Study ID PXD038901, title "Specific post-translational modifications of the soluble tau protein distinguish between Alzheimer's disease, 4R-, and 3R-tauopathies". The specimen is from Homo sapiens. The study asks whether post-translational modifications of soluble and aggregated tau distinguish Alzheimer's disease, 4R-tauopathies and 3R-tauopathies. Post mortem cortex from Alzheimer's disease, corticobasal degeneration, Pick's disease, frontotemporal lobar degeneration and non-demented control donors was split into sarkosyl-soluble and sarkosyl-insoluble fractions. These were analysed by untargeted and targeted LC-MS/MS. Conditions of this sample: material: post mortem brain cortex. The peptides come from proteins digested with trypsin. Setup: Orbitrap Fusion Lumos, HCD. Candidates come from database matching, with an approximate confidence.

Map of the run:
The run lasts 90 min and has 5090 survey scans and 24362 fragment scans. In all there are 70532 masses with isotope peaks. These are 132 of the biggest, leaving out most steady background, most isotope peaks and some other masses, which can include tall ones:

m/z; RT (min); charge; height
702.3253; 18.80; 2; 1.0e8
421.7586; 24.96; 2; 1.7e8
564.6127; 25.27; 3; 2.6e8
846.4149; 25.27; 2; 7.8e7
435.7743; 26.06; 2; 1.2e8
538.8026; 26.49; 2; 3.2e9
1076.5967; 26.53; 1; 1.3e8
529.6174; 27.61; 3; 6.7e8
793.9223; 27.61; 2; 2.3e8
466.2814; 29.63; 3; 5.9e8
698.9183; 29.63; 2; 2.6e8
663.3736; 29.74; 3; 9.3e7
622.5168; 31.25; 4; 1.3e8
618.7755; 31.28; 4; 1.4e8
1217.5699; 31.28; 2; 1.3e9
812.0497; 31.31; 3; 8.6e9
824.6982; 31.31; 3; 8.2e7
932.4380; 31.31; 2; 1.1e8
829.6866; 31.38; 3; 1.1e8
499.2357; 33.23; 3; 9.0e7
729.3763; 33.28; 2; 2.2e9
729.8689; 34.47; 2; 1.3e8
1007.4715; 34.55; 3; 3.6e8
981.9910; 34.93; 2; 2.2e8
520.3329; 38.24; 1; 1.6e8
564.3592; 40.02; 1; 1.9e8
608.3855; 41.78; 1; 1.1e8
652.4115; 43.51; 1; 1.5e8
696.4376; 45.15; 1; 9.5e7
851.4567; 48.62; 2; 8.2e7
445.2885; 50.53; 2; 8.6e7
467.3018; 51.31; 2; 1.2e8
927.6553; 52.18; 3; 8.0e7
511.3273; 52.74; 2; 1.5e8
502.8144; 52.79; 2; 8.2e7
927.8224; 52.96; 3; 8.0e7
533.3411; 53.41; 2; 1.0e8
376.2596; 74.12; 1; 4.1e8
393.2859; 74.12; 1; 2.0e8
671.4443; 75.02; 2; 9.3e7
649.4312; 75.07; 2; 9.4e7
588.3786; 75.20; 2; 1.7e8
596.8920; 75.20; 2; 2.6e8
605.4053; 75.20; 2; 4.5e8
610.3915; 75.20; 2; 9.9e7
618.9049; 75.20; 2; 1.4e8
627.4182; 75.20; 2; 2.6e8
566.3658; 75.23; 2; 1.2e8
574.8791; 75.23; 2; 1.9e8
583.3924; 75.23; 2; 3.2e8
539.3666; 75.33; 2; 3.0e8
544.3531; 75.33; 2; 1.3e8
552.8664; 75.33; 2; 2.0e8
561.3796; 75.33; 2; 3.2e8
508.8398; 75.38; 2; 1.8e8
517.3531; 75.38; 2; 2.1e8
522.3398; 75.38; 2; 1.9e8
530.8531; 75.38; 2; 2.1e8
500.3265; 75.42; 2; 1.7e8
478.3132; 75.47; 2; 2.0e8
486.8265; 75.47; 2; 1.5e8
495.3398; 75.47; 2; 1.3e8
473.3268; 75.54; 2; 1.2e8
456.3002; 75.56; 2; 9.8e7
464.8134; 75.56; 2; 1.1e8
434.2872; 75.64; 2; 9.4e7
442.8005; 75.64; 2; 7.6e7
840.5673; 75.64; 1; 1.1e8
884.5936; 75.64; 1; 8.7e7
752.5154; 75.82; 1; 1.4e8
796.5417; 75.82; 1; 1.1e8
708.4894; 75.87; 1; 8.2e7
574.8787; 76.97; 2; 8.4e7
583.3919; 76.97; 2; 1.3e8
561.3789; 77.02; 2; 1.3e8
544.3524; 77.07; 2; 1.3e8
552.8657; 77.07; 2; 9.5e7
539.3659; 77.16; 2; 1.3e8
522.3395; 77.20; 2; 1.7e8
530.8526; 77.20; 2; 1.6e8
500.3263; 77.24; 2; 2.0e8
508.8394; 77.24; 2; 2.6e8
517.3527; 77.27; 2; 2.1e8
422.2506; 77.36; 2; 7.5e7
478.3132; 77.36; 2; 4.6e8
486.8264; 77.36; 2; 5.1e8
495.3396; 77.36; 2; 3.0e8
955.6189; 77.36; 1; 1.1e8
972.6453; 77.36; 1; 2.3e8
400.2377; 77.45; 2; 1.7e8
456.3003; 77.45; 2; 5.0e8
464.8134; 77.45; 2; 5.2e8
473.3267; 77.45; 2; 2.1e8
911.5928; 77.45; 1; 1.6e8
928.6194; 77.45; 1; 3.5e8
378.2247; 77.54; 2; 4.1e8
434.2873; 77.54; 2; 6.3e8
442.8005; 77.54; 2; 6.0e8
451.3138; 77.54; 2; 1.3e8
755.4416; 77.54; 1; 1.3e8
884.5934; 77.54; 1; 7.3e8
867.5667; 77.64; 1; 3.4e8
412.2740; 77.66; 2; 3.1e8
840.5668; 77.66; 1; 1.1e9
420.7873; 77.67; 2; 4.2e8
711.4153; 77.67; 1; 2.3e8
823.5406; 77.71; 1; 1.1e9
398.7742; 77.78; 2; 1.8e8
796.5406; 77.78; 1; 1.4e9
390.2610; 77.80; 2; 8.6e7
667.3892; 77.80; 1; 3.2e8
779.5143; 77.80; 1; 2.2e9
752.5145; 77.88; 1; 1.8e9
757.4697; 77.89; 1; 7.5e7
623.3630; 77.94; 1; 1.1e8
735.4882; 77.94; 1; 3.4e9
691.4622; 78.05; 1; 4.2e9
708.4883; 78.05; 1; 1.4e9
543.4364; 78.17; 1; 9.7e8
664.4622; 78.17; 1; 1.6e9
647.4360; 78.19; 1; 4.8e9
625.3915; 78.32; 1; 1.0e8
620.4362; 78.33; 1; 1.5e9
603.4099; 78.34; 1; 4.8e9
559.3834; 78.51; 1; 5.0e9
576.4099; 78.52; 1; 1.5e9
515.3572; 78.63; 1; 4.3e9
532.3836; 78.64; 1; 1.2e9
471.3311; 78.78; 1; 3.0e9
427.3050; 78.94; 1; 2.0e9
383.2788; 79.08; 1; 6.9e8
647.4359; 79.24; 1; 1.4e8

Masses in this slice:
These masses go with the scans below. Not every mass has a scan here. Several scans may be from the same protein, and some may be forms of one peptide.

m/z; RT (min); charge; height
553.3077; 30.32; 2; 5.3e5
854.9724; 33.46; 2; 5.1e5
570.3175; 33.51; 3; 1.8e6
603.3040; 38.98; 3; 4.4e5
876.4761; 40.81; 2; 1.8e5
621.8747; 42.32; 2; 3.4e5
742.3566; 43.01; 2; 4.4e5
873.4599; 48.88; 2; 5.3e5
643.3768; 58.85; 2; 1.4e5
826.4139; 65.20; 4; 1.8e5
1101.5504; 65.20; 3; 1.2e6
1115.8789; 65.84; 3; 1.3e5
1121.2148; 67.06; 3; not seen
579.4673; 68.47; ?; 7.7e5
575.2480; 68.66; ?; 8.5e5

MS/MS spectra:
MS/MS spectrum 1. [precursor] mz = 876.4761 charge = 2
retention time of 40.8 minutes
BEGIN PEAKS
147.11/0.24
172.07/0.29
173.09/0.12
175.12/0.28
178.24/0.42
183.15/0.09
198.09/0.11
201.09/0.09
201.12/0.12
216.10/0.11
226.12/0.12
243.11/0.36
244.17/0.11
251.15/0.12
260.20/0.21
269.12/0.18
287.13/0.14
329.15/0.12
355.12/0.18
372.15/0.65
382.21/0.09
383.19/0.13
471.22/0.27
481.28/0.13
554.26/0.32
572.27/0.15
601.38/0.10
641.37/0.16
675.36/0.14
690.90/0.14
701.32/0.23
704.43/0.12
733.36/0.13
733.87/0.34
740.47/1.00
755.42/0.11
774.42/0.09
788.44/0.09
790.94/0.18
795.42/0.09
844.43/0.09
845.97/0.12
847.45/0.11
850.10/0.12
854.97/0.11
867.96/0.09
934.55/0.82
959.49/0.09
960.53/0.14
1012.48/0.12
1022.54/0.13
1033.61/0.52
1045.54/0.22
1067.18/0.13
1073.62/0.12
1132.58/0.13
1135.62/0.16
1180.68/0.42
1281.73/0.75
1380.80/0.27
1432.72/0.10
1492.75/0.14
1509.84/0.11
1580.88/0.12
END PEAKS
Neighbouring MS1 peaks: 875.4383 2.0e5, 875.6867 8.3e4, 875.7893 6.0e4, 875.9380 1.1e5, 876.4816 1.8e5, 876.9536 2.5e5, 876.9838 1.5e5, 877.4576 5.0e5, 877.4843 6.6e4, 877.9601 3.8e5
Shortlist:
#1 (carb)-QAEVTFVGHPGNLVIK: good, 90%
Source protein: Nidogen-1 (NID1, P14543)
Ions assigned:
y1	147.11
y2	260.20
y7	740.47
y9	934.55
y10	1033.61
y11	1180.68
y12	1281.73
y12(2+)	641.37
y13	1380.80
y13(2+)	690.90
y14	1509.84
y14(2+)	755.42
y15	1580.88
y15(2+)	790.94
b1	172.07
b2	243.11
b3	372.15
b4	471.22
b5	572.27
b9	1012.48
b14	1492.75
b3-17	355.12
b5-18	554.26
b6-18	701.32
prec-17(2+)	867.96
int. AE-28	173.09
int. AE	201.09
int. VT	201.12
int. PGN	269.12
int. PGNL	382.21
int. PGNLV	481.28

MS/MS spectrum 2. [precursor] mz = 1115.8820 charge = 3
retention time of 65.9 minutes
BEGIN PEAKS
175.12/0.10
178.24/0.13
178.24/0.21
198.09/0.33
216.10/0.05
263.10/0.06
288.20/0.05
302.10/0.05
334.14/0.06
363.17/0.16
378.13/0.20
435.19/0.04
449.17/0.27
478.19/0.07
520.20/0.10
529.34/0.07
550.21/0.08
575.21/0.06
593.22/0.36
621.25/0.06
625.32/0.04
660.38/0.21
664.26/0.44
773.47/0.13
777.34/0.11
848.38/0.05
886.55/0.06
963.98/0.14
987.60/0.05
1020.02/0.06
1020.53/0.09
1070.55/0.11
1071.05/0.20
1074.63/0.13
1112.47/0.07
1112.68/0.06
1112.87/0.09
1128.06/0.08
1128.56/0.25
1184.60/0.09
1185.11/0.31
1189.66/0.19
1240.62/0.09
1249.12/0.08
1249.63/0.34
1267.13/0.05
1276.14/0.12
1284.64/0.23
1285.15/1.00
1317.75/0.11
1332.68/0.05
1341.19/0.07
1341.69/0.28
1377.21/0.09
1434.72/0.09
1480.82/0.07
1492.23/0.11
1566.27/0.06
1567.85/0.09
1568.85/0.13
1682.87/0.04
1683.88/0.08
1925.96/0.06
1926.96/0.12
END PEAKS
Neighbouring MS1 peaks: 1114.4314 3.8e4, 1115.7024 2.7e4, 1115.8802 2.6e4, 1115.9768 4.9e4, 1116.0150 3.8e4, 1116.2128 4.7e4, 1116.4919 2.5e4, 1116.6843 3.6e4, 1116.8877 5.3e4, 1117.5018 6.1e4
Shortlist:
#1 (carb)-TAFDEAIAELDTLSEESYKDSTLIMQLLR: good, 90%
Source protein: 14-3-3 protein zeta/delta (YWHAZ, P63104)
Ions assigned:
y1	175.12
y2	288.20
y4	529.34
y5	660.38
y6	773.47
y7	886.55
y8	987.60
y9	1074.63
y10	1189.66
y11	1317.75
y12	1480.82
y13	1567.85
y25(2+)	1434.72
y26(2+)	1492.23
b2	216.10
b3	363.17
b4	478.19
b2-18	198.09
int. AFD	334.14
y13+i	1568.85

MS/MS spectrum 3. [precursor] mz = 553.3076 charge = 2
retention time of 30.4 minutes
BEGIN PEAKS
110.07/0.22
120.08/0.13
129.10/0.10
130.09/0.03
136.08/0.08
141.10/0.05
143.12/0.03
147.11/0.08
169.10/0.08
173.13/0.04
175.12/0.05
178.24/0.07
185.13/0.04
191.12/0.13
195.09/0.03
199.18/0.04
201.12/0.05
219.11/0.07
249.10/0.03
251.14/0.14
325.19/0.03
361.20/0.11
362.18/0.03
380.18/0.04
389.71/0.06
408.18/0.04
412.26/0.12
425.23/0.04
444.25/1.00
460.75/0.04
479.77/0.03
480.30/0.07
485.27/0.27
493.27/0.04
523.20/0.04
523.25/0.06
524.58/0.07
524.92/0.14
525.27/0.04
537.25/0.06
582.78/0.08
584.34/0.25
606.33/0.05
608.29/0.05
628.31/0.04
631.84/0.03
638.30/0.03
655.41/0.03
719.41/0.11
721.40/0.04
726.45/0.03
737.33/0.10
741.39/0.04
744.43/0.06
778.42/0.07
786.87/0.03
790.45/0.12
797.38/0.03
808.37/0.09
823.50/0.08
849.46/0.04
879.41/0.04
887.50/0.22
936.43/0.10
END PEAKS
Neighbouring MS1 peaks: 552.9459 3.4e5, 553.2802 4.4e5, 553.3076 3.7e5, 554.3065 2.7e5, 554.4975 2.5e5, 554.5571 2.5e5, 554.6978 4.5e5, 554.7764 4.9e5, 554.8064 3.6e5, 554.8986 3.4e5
Shortlist:
#1 FAPAIM(ox)QALK: firm, 99%
Source protein: Threonine synthase-like 1 (THNSL1, Q8IYQ7)
Ions assigned:
y1	147.11
y5	606.33
y6	719.41
y7	790.45
y8	887.50
y8(2+)	444.25
y9(2+)	479.77
b2	219.11
y1-18	129.10
y1-17	130.09
y6-64	655.41
y7-64	726.45
y8-64	823.50
y8-64(2+)	412.26
a2	191.12
int. PAIM(ox)QA	628.31
imm. F	120.08

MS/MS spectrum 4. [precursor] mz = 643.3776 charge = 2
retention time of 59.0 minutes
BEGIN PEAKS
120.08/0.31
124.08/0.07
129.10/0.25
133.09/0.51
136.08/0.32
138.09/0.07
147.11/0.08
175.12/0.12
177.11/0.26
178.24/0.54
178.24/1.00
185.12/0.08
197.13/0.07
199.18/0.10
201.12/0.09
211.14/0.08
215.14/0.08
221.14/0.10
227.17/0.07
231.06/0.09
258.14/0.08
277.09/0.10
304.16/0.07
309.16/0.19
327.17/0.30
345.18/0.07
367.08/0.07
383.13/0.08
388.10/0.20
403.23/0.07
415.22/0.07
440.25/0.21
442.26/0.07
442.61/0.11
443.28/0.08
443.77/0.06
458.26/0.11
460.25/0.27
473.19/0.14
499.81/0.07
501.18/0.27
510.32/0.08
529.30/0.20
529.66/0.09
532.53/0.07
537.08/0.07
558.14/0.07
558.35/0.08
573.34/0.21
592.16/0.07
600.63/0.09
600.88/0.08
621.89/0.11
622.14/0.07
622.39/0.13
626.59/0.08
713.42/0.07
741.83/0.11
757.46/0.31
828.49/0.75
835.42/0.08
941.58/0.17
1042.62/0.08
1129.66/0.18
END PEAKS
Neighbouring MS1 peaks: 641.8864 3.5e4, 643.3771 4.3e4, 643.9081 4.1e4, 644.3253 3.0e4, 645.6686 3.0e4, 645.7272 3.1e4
Shortlist:
#1 (carb)-LSTIALALGVER: good, 90%
Source protein: Serine/threonine-protein phosphatase 2A 65 kDa regulatory subunit A alpha isoform (PPP2R1A, P30153) (or a close relative)
Ions assigned:
y1	175.12
y2	304.16
y3	403.23
y4	460.25
y5	573.34
y7	757.46
y8	828.49
y9	941.58
y10	1042.62
y11	1129.66
b3	345.18
b4	458.26
b5	529.30
b7	713.42
b3-18	327.17
b4-18	440.25
a1	129.10

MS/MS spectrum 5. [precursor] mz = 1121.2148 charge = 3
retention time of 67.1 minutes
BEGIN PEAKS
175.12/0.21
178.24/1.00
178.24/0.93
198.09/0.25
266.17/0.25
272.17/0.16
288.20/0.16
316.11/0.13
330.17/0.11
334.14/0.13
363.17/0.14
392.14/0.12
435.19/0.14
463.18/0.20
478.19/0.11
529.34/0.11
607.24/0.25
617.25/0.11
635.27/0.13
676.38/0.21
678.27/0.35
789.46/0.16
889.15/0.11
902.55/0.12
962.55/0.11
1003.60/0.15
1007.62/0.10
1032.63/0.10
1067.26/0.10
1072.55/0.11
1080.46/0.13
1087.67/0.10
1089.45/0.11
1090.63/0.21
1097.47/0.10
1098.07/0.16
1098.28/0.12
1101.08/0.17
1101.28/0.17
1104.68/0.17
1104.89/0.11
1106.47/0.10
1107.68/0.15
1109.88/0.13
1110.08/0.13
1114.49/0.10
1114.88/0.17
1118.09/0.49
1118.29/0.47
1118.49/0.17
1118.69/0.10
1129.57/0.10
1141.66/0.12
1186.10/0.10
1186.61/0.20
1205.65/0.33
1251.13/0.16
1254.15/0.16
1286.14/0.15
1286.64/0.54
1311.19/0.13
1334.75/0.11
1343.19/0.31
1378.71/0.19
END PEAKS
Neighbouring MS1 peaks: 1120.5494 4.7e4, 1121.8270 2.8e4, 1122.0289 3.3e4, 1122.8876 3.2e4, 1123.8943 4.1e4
Against scan 2, the neutral mass is about 16.00 Da heavier. Recurring here: scan 2's b3, b4, y1, y2 and y4. Moved by the same mass: that scan's y5 to 676.38, y6 to 789.46, y7 to 902.55, y8 to 1003.60, y9 to 1090.63.
Shortlist:
#1 (carb)-TAFDEAIAELDTLSEESYKDSTLIM(ox)QLLR: good, 90%
Source protein: 14-3-3 protein zeta/delta (YWHAZ, P63104)
Ions assigned:
y1	175.12
y2	288.20
y4	529.34
y5	676.38
y6	789.46
y7	902.55
y8	1003.60
y9	1090.63
y10	1205.65
y19(2+)	1129.57
y20(2+)	1186.10
y22(2+)	1286.14
b3	363.17
b4	478.19
b5	607.24
b6	678.27
y10-64	1141.66
y22-64(2+)	1254.15
b2-18	198.09
int. DEA	316.11
int. LDT	330.17
int. AFD	334.14
int. FDE	392.14
int. AFDE	463.18
y20(2+)+i	1186.61

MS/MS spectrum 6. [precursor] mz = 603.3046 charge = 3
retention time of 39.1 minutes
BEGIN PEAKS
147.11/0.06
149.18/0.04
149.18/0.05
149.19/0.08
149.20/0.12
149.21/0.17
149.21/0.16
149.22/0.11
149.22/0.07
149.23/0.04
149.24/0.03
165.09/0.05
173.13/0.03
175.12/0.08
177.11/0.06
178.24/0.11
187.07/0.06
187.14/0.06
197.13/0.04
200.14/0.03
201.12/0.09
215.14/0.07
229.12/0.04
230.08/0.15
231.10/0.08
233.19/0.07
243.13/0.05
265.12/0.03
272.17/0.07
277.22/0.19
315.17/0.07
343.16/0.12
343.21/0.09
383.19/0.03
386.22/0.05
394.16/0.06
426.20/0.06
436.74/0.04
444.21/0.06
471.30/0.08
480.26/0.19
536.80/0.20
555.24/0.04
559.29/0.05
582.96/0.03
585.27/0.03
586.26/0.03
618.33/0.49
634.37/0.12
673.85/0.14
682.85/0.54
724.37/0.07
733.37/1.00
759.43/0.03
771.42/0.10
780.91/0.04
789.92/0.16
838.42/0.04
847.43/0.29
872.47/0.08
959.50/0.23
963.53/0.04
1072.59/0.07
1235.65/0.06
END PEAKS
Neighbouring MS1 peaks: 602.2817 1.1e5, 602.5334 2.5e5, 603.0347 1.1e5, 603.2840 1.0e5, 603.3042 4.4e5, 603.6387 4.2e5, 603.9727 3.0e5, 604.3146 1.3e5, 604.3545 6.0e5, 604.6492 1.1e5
Shortlist:
#1 (carb)-ADLTEYLSTHYKAPR: good, 85%
Source protein: Cytochrome b-c1 complex subunit 1, mitochondrial (UQCRC1, P31930)
Ions assigned:
y1	175.12
y2	272.17
y3	343.21
y4	471.30
y5	634.37
y6	771.42
y6(2+)	386.22
y7	872.47
y7(2+)	436.74
y8	959.50
y8(2+)	480.26
y9	1072.59
y9(2+)	536.80
y10	1235.65
y10(2+)	618.33
y11(2+)	682.85
y12(2+)	733.37
y13(2+)	789.92
y14(2+)	847.43
b2	230.08
b3	343.16
b4	444.21
y11-18(2+)	673.85
y12-18(2+)	724.37
y13-18(2+)	780.91
y14-18(2+)	838.42
b4-18	426.20
b5-18	555.24
a3	315.17
int. LS-28	173.13
int. LT-28	187.14
int. LT-18	197.13
int. KA	200.14
int. LS	201.12
int. LT	215.14
int. DL	229.12
int. TE	231.10
int. TEY	394.16

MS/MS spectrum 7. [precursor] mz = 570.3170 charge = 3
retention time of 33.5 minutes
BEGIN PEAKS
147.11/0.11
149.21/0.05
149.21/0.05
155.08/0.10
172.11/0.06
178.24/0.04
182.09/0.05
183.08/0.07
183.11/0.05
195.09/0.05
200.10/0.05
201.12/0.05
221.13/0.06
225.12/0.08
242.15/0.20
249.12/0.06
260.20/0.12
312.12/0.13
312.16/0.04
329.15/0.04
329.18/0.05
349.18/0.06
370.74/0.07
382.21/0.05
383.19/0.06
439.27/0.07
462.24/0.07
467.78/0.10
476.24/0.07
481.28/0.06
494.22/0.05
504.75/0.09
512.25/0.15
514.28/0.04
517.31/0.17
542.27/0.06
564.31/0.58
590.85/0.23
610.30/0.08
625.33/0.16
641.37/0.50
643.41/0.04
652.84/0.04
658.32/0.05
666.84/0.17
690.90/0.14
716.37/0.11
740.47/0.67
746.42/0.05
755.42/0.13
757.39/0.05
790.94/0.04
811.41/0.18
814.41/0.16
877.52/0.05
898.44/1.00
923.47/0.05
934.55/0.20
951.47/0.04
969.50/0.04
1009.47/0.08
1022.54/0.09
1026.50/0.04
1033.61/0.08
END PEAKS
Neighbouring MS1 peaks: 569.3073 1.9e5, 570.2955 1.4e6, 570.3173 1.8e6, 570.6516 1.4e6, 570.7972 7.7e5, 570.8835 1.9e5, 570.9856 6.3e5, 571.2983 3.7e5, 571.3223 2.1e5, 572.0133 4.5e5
Compared with scan 1, the neutral mass is about 43.01 Da lighter. Recurring here: that scan's y2, y7, y9, y10, y12(2+), y13(2+), y14(2+) and y15(2+). Moved by the same mass: scan 1's b2 to 200.10, b3 to 329.15.
Shortlist:
#1 QAEVTFVGHPGNLVIK: firm, 99%
Source protein: Nidogen-1 (NID1, P14543)
Ions assigned:
y1	147.11
y2	260.20
y6	643.41
y7	740.47
y7(2+)	370.74
y8	877.52
y8(2+)	439.27
y9	934.55
y9(2+)	467.78
y10	1033.61
y10(2+)	517.31
y11(2+)	590.85
y12(2+)	641.37
y13(2+)	690.90
y14(2+)	755.42
y15(2+)	790.94
b2	200.10
b3	329.15
y14-18(2+)	746.42
b2-18	182.09
b2-17	183.08
b3-17	312.12
b6-18	658.32
b7-18	757.39
b8-18	814.41
b9-18	951.47
b9-18(2+)	476.24
b12-18(2+)	610.30
b13-18(2+)	666.84
b14-18(2+)	716.37
a2	172.11
prec-18(3+)	564.31
int. PG	155.08
int. VT-18	183.11
int. GH	195.09
int. VT	201.12
int. TF-28	221.13
int. TF	249.12
int. PGNL	382.21
int. PGNLV	481.28
Probable co-eluting peptide: LQSWLYSSR/2 at m/z 570.30, with b2 242.15, b3 329.18, y3 349.18, y4 512.25, y5 625.33, y6 811.41, y7 898.44, y8 1026.50

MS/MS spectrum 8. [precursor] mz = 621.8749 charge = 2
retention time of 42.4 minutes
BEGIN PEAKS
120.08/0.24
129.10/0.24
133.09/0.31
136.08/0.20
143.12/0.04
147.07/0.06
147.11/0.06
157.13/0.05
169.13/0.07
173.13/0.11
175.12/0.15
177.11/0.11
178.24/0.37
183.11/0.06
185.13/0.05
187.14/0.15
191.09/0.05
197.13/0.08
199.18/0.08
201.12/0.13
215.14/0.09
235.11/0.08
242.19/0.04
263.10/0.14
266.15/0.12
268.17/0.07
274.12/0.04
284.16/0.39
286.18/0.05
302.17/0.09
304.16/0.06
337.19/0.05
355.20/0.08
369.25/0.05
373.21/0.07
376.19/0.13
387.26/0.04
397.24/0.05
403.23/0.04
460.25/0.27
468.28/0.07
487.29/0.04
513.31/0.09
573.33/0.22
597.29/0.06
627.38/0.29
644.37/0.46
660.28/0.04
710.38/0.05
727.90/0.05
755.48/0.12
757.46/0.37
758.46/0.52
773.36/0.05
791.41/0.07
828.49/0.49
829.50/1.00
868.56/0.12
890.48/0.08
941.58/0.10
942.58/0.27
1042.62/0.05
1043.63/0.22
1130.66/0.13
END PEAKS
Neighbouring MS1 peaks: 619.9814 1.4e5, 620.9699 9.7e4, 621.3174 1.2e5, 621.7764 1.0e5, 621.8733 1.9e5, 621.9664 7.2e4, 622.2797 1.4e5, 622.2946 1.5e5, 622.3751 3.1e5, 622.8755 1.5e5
Compared with scan 4, this peptide measures about 43.01 Da lighter. Recurring here: that scan's y2, y3, y4, y5, y7, y8, y9 and y10. Moved by the same mass: scan 4's b3 to 302.17.
Shortlist:
#1 LSTIALALGVER: firm, 99%
Source protein: Serine/threonine-protein phosphatase 2A 65 kDa regulatory subunit A alpha isoform (PPP2R1A, P30153) (or a close relative)
Ions assigned:
y1	175.12
y2	304.16
y3	403.23
y4	460.25
y5	573.33
y6	644.37
y7	757.46
y8	828.49
y9	941.58
y10	1042.62
b2	201.12
b3	302.17
b2-18	183.11
b3-18	284.16
b4-18	397.24
b5-18	468.28
a2	173.13
int. TIA-18	268.17
int. TIA	286.18
int. IALA	369.25
int. STIA	373.21

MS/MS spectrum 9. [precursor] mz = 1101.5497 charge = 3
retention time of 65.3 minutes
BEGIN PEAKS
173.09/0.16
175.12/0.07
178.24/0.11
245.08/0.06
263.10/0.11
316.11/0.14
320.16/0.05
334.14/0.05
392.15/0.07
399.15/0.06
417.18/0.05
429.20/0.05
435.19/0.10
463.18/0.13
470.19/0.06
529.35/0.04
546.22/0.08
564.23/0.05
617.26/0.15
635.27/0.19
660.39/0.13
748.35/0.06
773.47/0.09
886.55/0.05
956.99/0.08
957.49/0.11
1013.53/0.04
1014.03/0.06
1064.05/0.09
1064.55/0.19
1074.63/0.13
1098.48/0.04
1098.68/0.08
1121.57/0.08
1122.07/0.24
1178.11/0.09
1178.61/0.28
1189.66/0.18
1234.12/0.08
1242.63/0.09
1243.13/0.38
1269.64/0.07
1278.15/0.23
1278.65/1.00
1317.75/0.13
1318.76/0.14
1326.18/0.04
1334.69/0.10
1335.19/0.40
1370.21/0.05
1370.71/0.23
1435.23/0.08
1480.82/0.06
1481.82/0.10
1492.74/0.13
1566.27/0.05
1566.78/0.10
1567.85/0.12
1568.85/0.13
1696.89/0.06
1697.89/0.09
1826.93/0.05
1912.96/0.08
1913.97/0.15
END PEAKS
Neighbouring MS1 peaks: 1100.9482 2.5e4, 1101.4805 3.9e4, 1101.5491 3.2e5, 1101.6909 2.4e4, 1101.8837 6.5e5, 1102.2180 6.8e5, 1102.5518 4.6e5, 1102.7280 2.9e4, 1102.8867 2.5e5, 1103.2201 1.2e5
Against scan 2, the neutral mass is about 43.00 Da lighter. Recurring here: that scan's y5, y6, y7, y9, y10, y11, y12 and y13. Moved by the same mass: that scan's b3 to 320.16, b4 to 435.19.
Shortlist:
#1 TAFDEAIAELDTLSEESYKDSTLIMQLLR: firm, 99%
Source protein: 14-3-3 protein zeta/delta (YWHAZ, P63104)
Ions assigned:
y1	175.12
y4	529.35
y5	660.39
y6	773.47
y7	886.55
y9	1074.63
y10	1189.66
y11	1317.75
y12	1480.82
y13	1567.85
y14	1696.89
y16	1912.96
y16(2+)	956.99
y17(2+)	1013.53
y18(2+)	1064.05
y19(2+)	1121.57
y20(2+)	1178.11
y21(2+)	1242.63
y22(2+)	1278.15
y23(2+)	1334.69
y24(2+)	1370.21
b2	173.09
b3	320.16
b4	435.19
b5	564.23
b6	635.27
b7	748.35
y21-17(2+)	1234.12
y22-17(2+)	1269.64
y23-17(2+)	1326.18
b4-18	417.18
b5-18	546.22
b6-18	617.26
int. DEA	316.11
int. AFD	334.14
int. FDE	392.15
int. DEAI	429.20
int. AFDE	463.18
y16(2+)+i	957.49
y17(2+)+i	1014.03
y18(2+)+i	1064.55
y11+i	1318.76
y12+i	1481.82
y13+i	1568.85
y14+i	1697.89
y16+i	1913.97

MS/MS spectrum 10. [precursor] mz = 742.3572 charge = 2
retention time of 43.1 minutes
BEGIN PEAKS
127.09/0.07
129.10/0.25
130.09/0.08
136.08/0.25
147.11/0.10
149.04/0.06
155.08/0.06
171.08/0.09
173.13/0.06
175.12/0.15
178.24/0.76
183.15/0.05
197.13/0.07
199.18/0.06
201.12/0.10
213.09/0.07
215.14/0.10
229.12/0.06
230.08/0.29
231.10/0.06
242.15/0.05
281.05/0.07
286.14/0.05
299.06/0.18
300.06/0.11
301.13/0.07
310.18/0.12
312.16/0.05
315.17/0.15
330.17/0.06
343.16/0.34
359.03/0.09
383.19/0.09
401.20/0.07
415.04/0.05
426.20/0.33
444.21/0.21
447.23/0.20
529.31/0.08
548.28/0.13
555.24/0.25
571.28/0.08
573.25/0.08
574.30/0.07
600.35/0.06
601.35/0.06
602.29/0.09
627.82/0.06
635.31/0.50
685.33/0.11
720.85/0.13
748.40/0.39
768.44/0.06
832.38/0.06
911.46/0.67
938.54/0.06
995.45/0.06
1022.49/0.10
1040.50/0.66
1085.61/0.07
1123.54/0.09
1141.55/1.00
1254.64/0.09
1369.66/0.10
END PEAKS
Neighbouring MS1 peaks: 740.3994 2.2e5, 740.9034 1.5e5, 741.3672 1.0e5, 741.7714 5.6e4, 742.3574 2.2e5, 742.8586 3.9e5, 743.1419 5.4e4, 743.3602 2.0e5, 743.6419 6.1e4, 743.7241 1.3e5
Relative to scan 6, the neutral mass is about 324.19 Da lighter. Recurring here: that scan's b2, b3 and b4. Shifted by that mass: that scan's y4 to 147.11 (y1 here), y5 to 310.18 (y2 here), y6 to 447.23 (y3 here), y7 to 548.28 (y4 here), y8 to 635.31 (y5 here).
Shortlist:
#1 (carb)-ADLTEYLSTHYK: good, 90%
Source protein: Cytochrome b-c1 complex subunit 1, mitochondrial (UQCRC1, P31930)
Ions assigned:
y1	147.11
y2	310.18
y3	447.23
y4	548.28
y5	635.31
y6	748.40
y7	911.46
y8	1040.50
y9	1141.55
y9(2+)	571.28
y10	1254.64
y10(2+)	627.82
y11	1369.66
y11(2+)	685.33
b2	230.08
b3	343.16
b4	444.21
b5	573.25
y1-18	129.10
y1-17	130.09
y8-18	1022.49
y9-18	1123.54
b4-18	426.20
b5-18	555.24
a3	315.17
int. LS-28	173.13
int. LT-18	197.13
int. LS	201.12
int. TE-18	213.09
int. LT	215.14
int. DL	229.12
int. TE	231.10
int. HY	301.13
int. DLT-18	312.16
int. DLT	330.17
imm. Y	136.08

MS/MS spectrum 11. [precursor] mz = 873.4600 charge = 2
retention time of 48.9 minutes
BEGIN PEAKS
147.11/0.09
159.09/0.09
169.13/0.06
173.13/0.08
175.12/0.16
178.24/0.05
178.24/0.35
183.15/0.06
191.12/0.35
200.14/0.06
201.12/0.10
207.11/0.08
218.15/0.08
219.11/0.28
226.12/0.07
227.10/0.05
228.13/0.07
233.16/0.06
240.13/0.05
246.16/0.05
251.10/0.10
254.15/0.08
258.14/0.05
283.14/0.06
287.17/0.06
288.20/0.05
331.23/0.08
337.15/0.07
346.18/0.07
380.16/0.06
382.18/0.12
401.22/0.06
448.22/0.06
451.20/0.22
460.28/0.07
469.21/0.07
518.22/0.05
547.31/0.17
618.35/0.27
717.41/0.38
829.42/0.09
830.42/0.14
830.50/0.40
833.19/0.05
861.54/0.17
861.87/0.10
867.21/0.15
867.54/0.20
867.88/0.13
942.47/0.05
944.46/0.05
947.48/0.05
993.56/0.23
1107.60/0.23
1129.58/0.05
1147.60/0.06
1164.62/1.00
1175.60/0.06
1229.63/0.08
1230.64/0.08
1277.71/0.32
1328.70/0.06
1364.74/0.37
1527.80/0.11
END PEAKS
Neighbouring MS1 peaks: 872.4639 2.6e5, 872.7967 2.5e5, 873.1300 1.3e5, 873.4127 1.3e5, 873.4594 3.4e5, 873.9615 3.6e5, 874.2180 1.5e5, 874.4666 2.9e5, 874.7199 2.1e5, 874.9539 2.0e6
Shortlist:
#1 AFYSLGNYIVASEIAK: firm, 99%
Source protein: UMP-CMP kinase 2, mitochondrial (CMPK2, Q5EBM0)
Ions assigned:
y1	147.11
y2	218.15
y3	331.23
y4	460.28
y5	547.31
y6	618.35
y7	717.41
y8	830.50
y9	993.56
y10	1107.60
y11	1164.62
y12	1277.71
y13	1364.74
y14	1527.80
b2	219.11
b3	382.18
b4	469.21
y2-18	200.14
y2-17	201.12
y11-17	1147.60
y15-17(2+)	829.42
b4-18	451.20
a2	191.12
int. SLG-18	240.13
int. YS	251.10
int. SLG	258.14
int. LGNY	448.22

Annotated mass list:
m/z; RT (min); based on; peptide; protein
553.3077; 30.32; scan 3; FAPAIM(ox)QALK; THNSL1
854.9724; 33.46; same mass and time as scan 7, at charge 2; QAEVTFVGHPGNLVIK; NID1
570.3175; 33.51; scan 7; QAEVTFVGHPGNLVIK; NID1
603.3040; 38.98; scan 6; (carb)-ADLTEYLSTHYKAPR; UQCRC1
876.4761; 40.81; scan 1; (carb)-QAEVTFVGHPGNLVIK; NID1
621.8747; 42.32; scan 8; LSTIALALGVER; PPP2R1A (or a close relative)
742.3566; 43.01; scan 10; (carb)-ADLTEYLSTHYK; UQCRC1
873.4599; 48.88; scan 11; AFYSLGNYIVASEIAK; CMPK2
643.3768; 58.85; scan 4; (carb)-LSTIALALGVER; PPP2R1A (or a close relative)
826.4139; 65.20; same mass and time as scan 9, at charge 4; TAFDEAIAELDTLSEESYKDSTLIMQLLR; YWHAZ
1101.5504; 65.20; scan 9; TAFDEAIAELDTLSEESYKDSTLIMQLLR; YWHAZ
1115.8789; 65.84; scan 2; (carb)-TAFDEAIAELDTLSEESYKDSTLIMQLLR; YWHAZ
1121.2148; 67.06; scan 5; (carb)-TAFDEAIAELDTLSEESYKDSTLIM(ox)QLLR; YWHAZ
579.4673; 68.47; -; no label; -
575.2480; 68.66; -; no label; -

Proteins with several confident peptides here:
- Scans 6 and 10: 2 peptides of Cytochrome b-c1 complex subunit 1, mitochondrial (UQCRC1, P31930). These scans cover residues 214-228 of its 480 residues.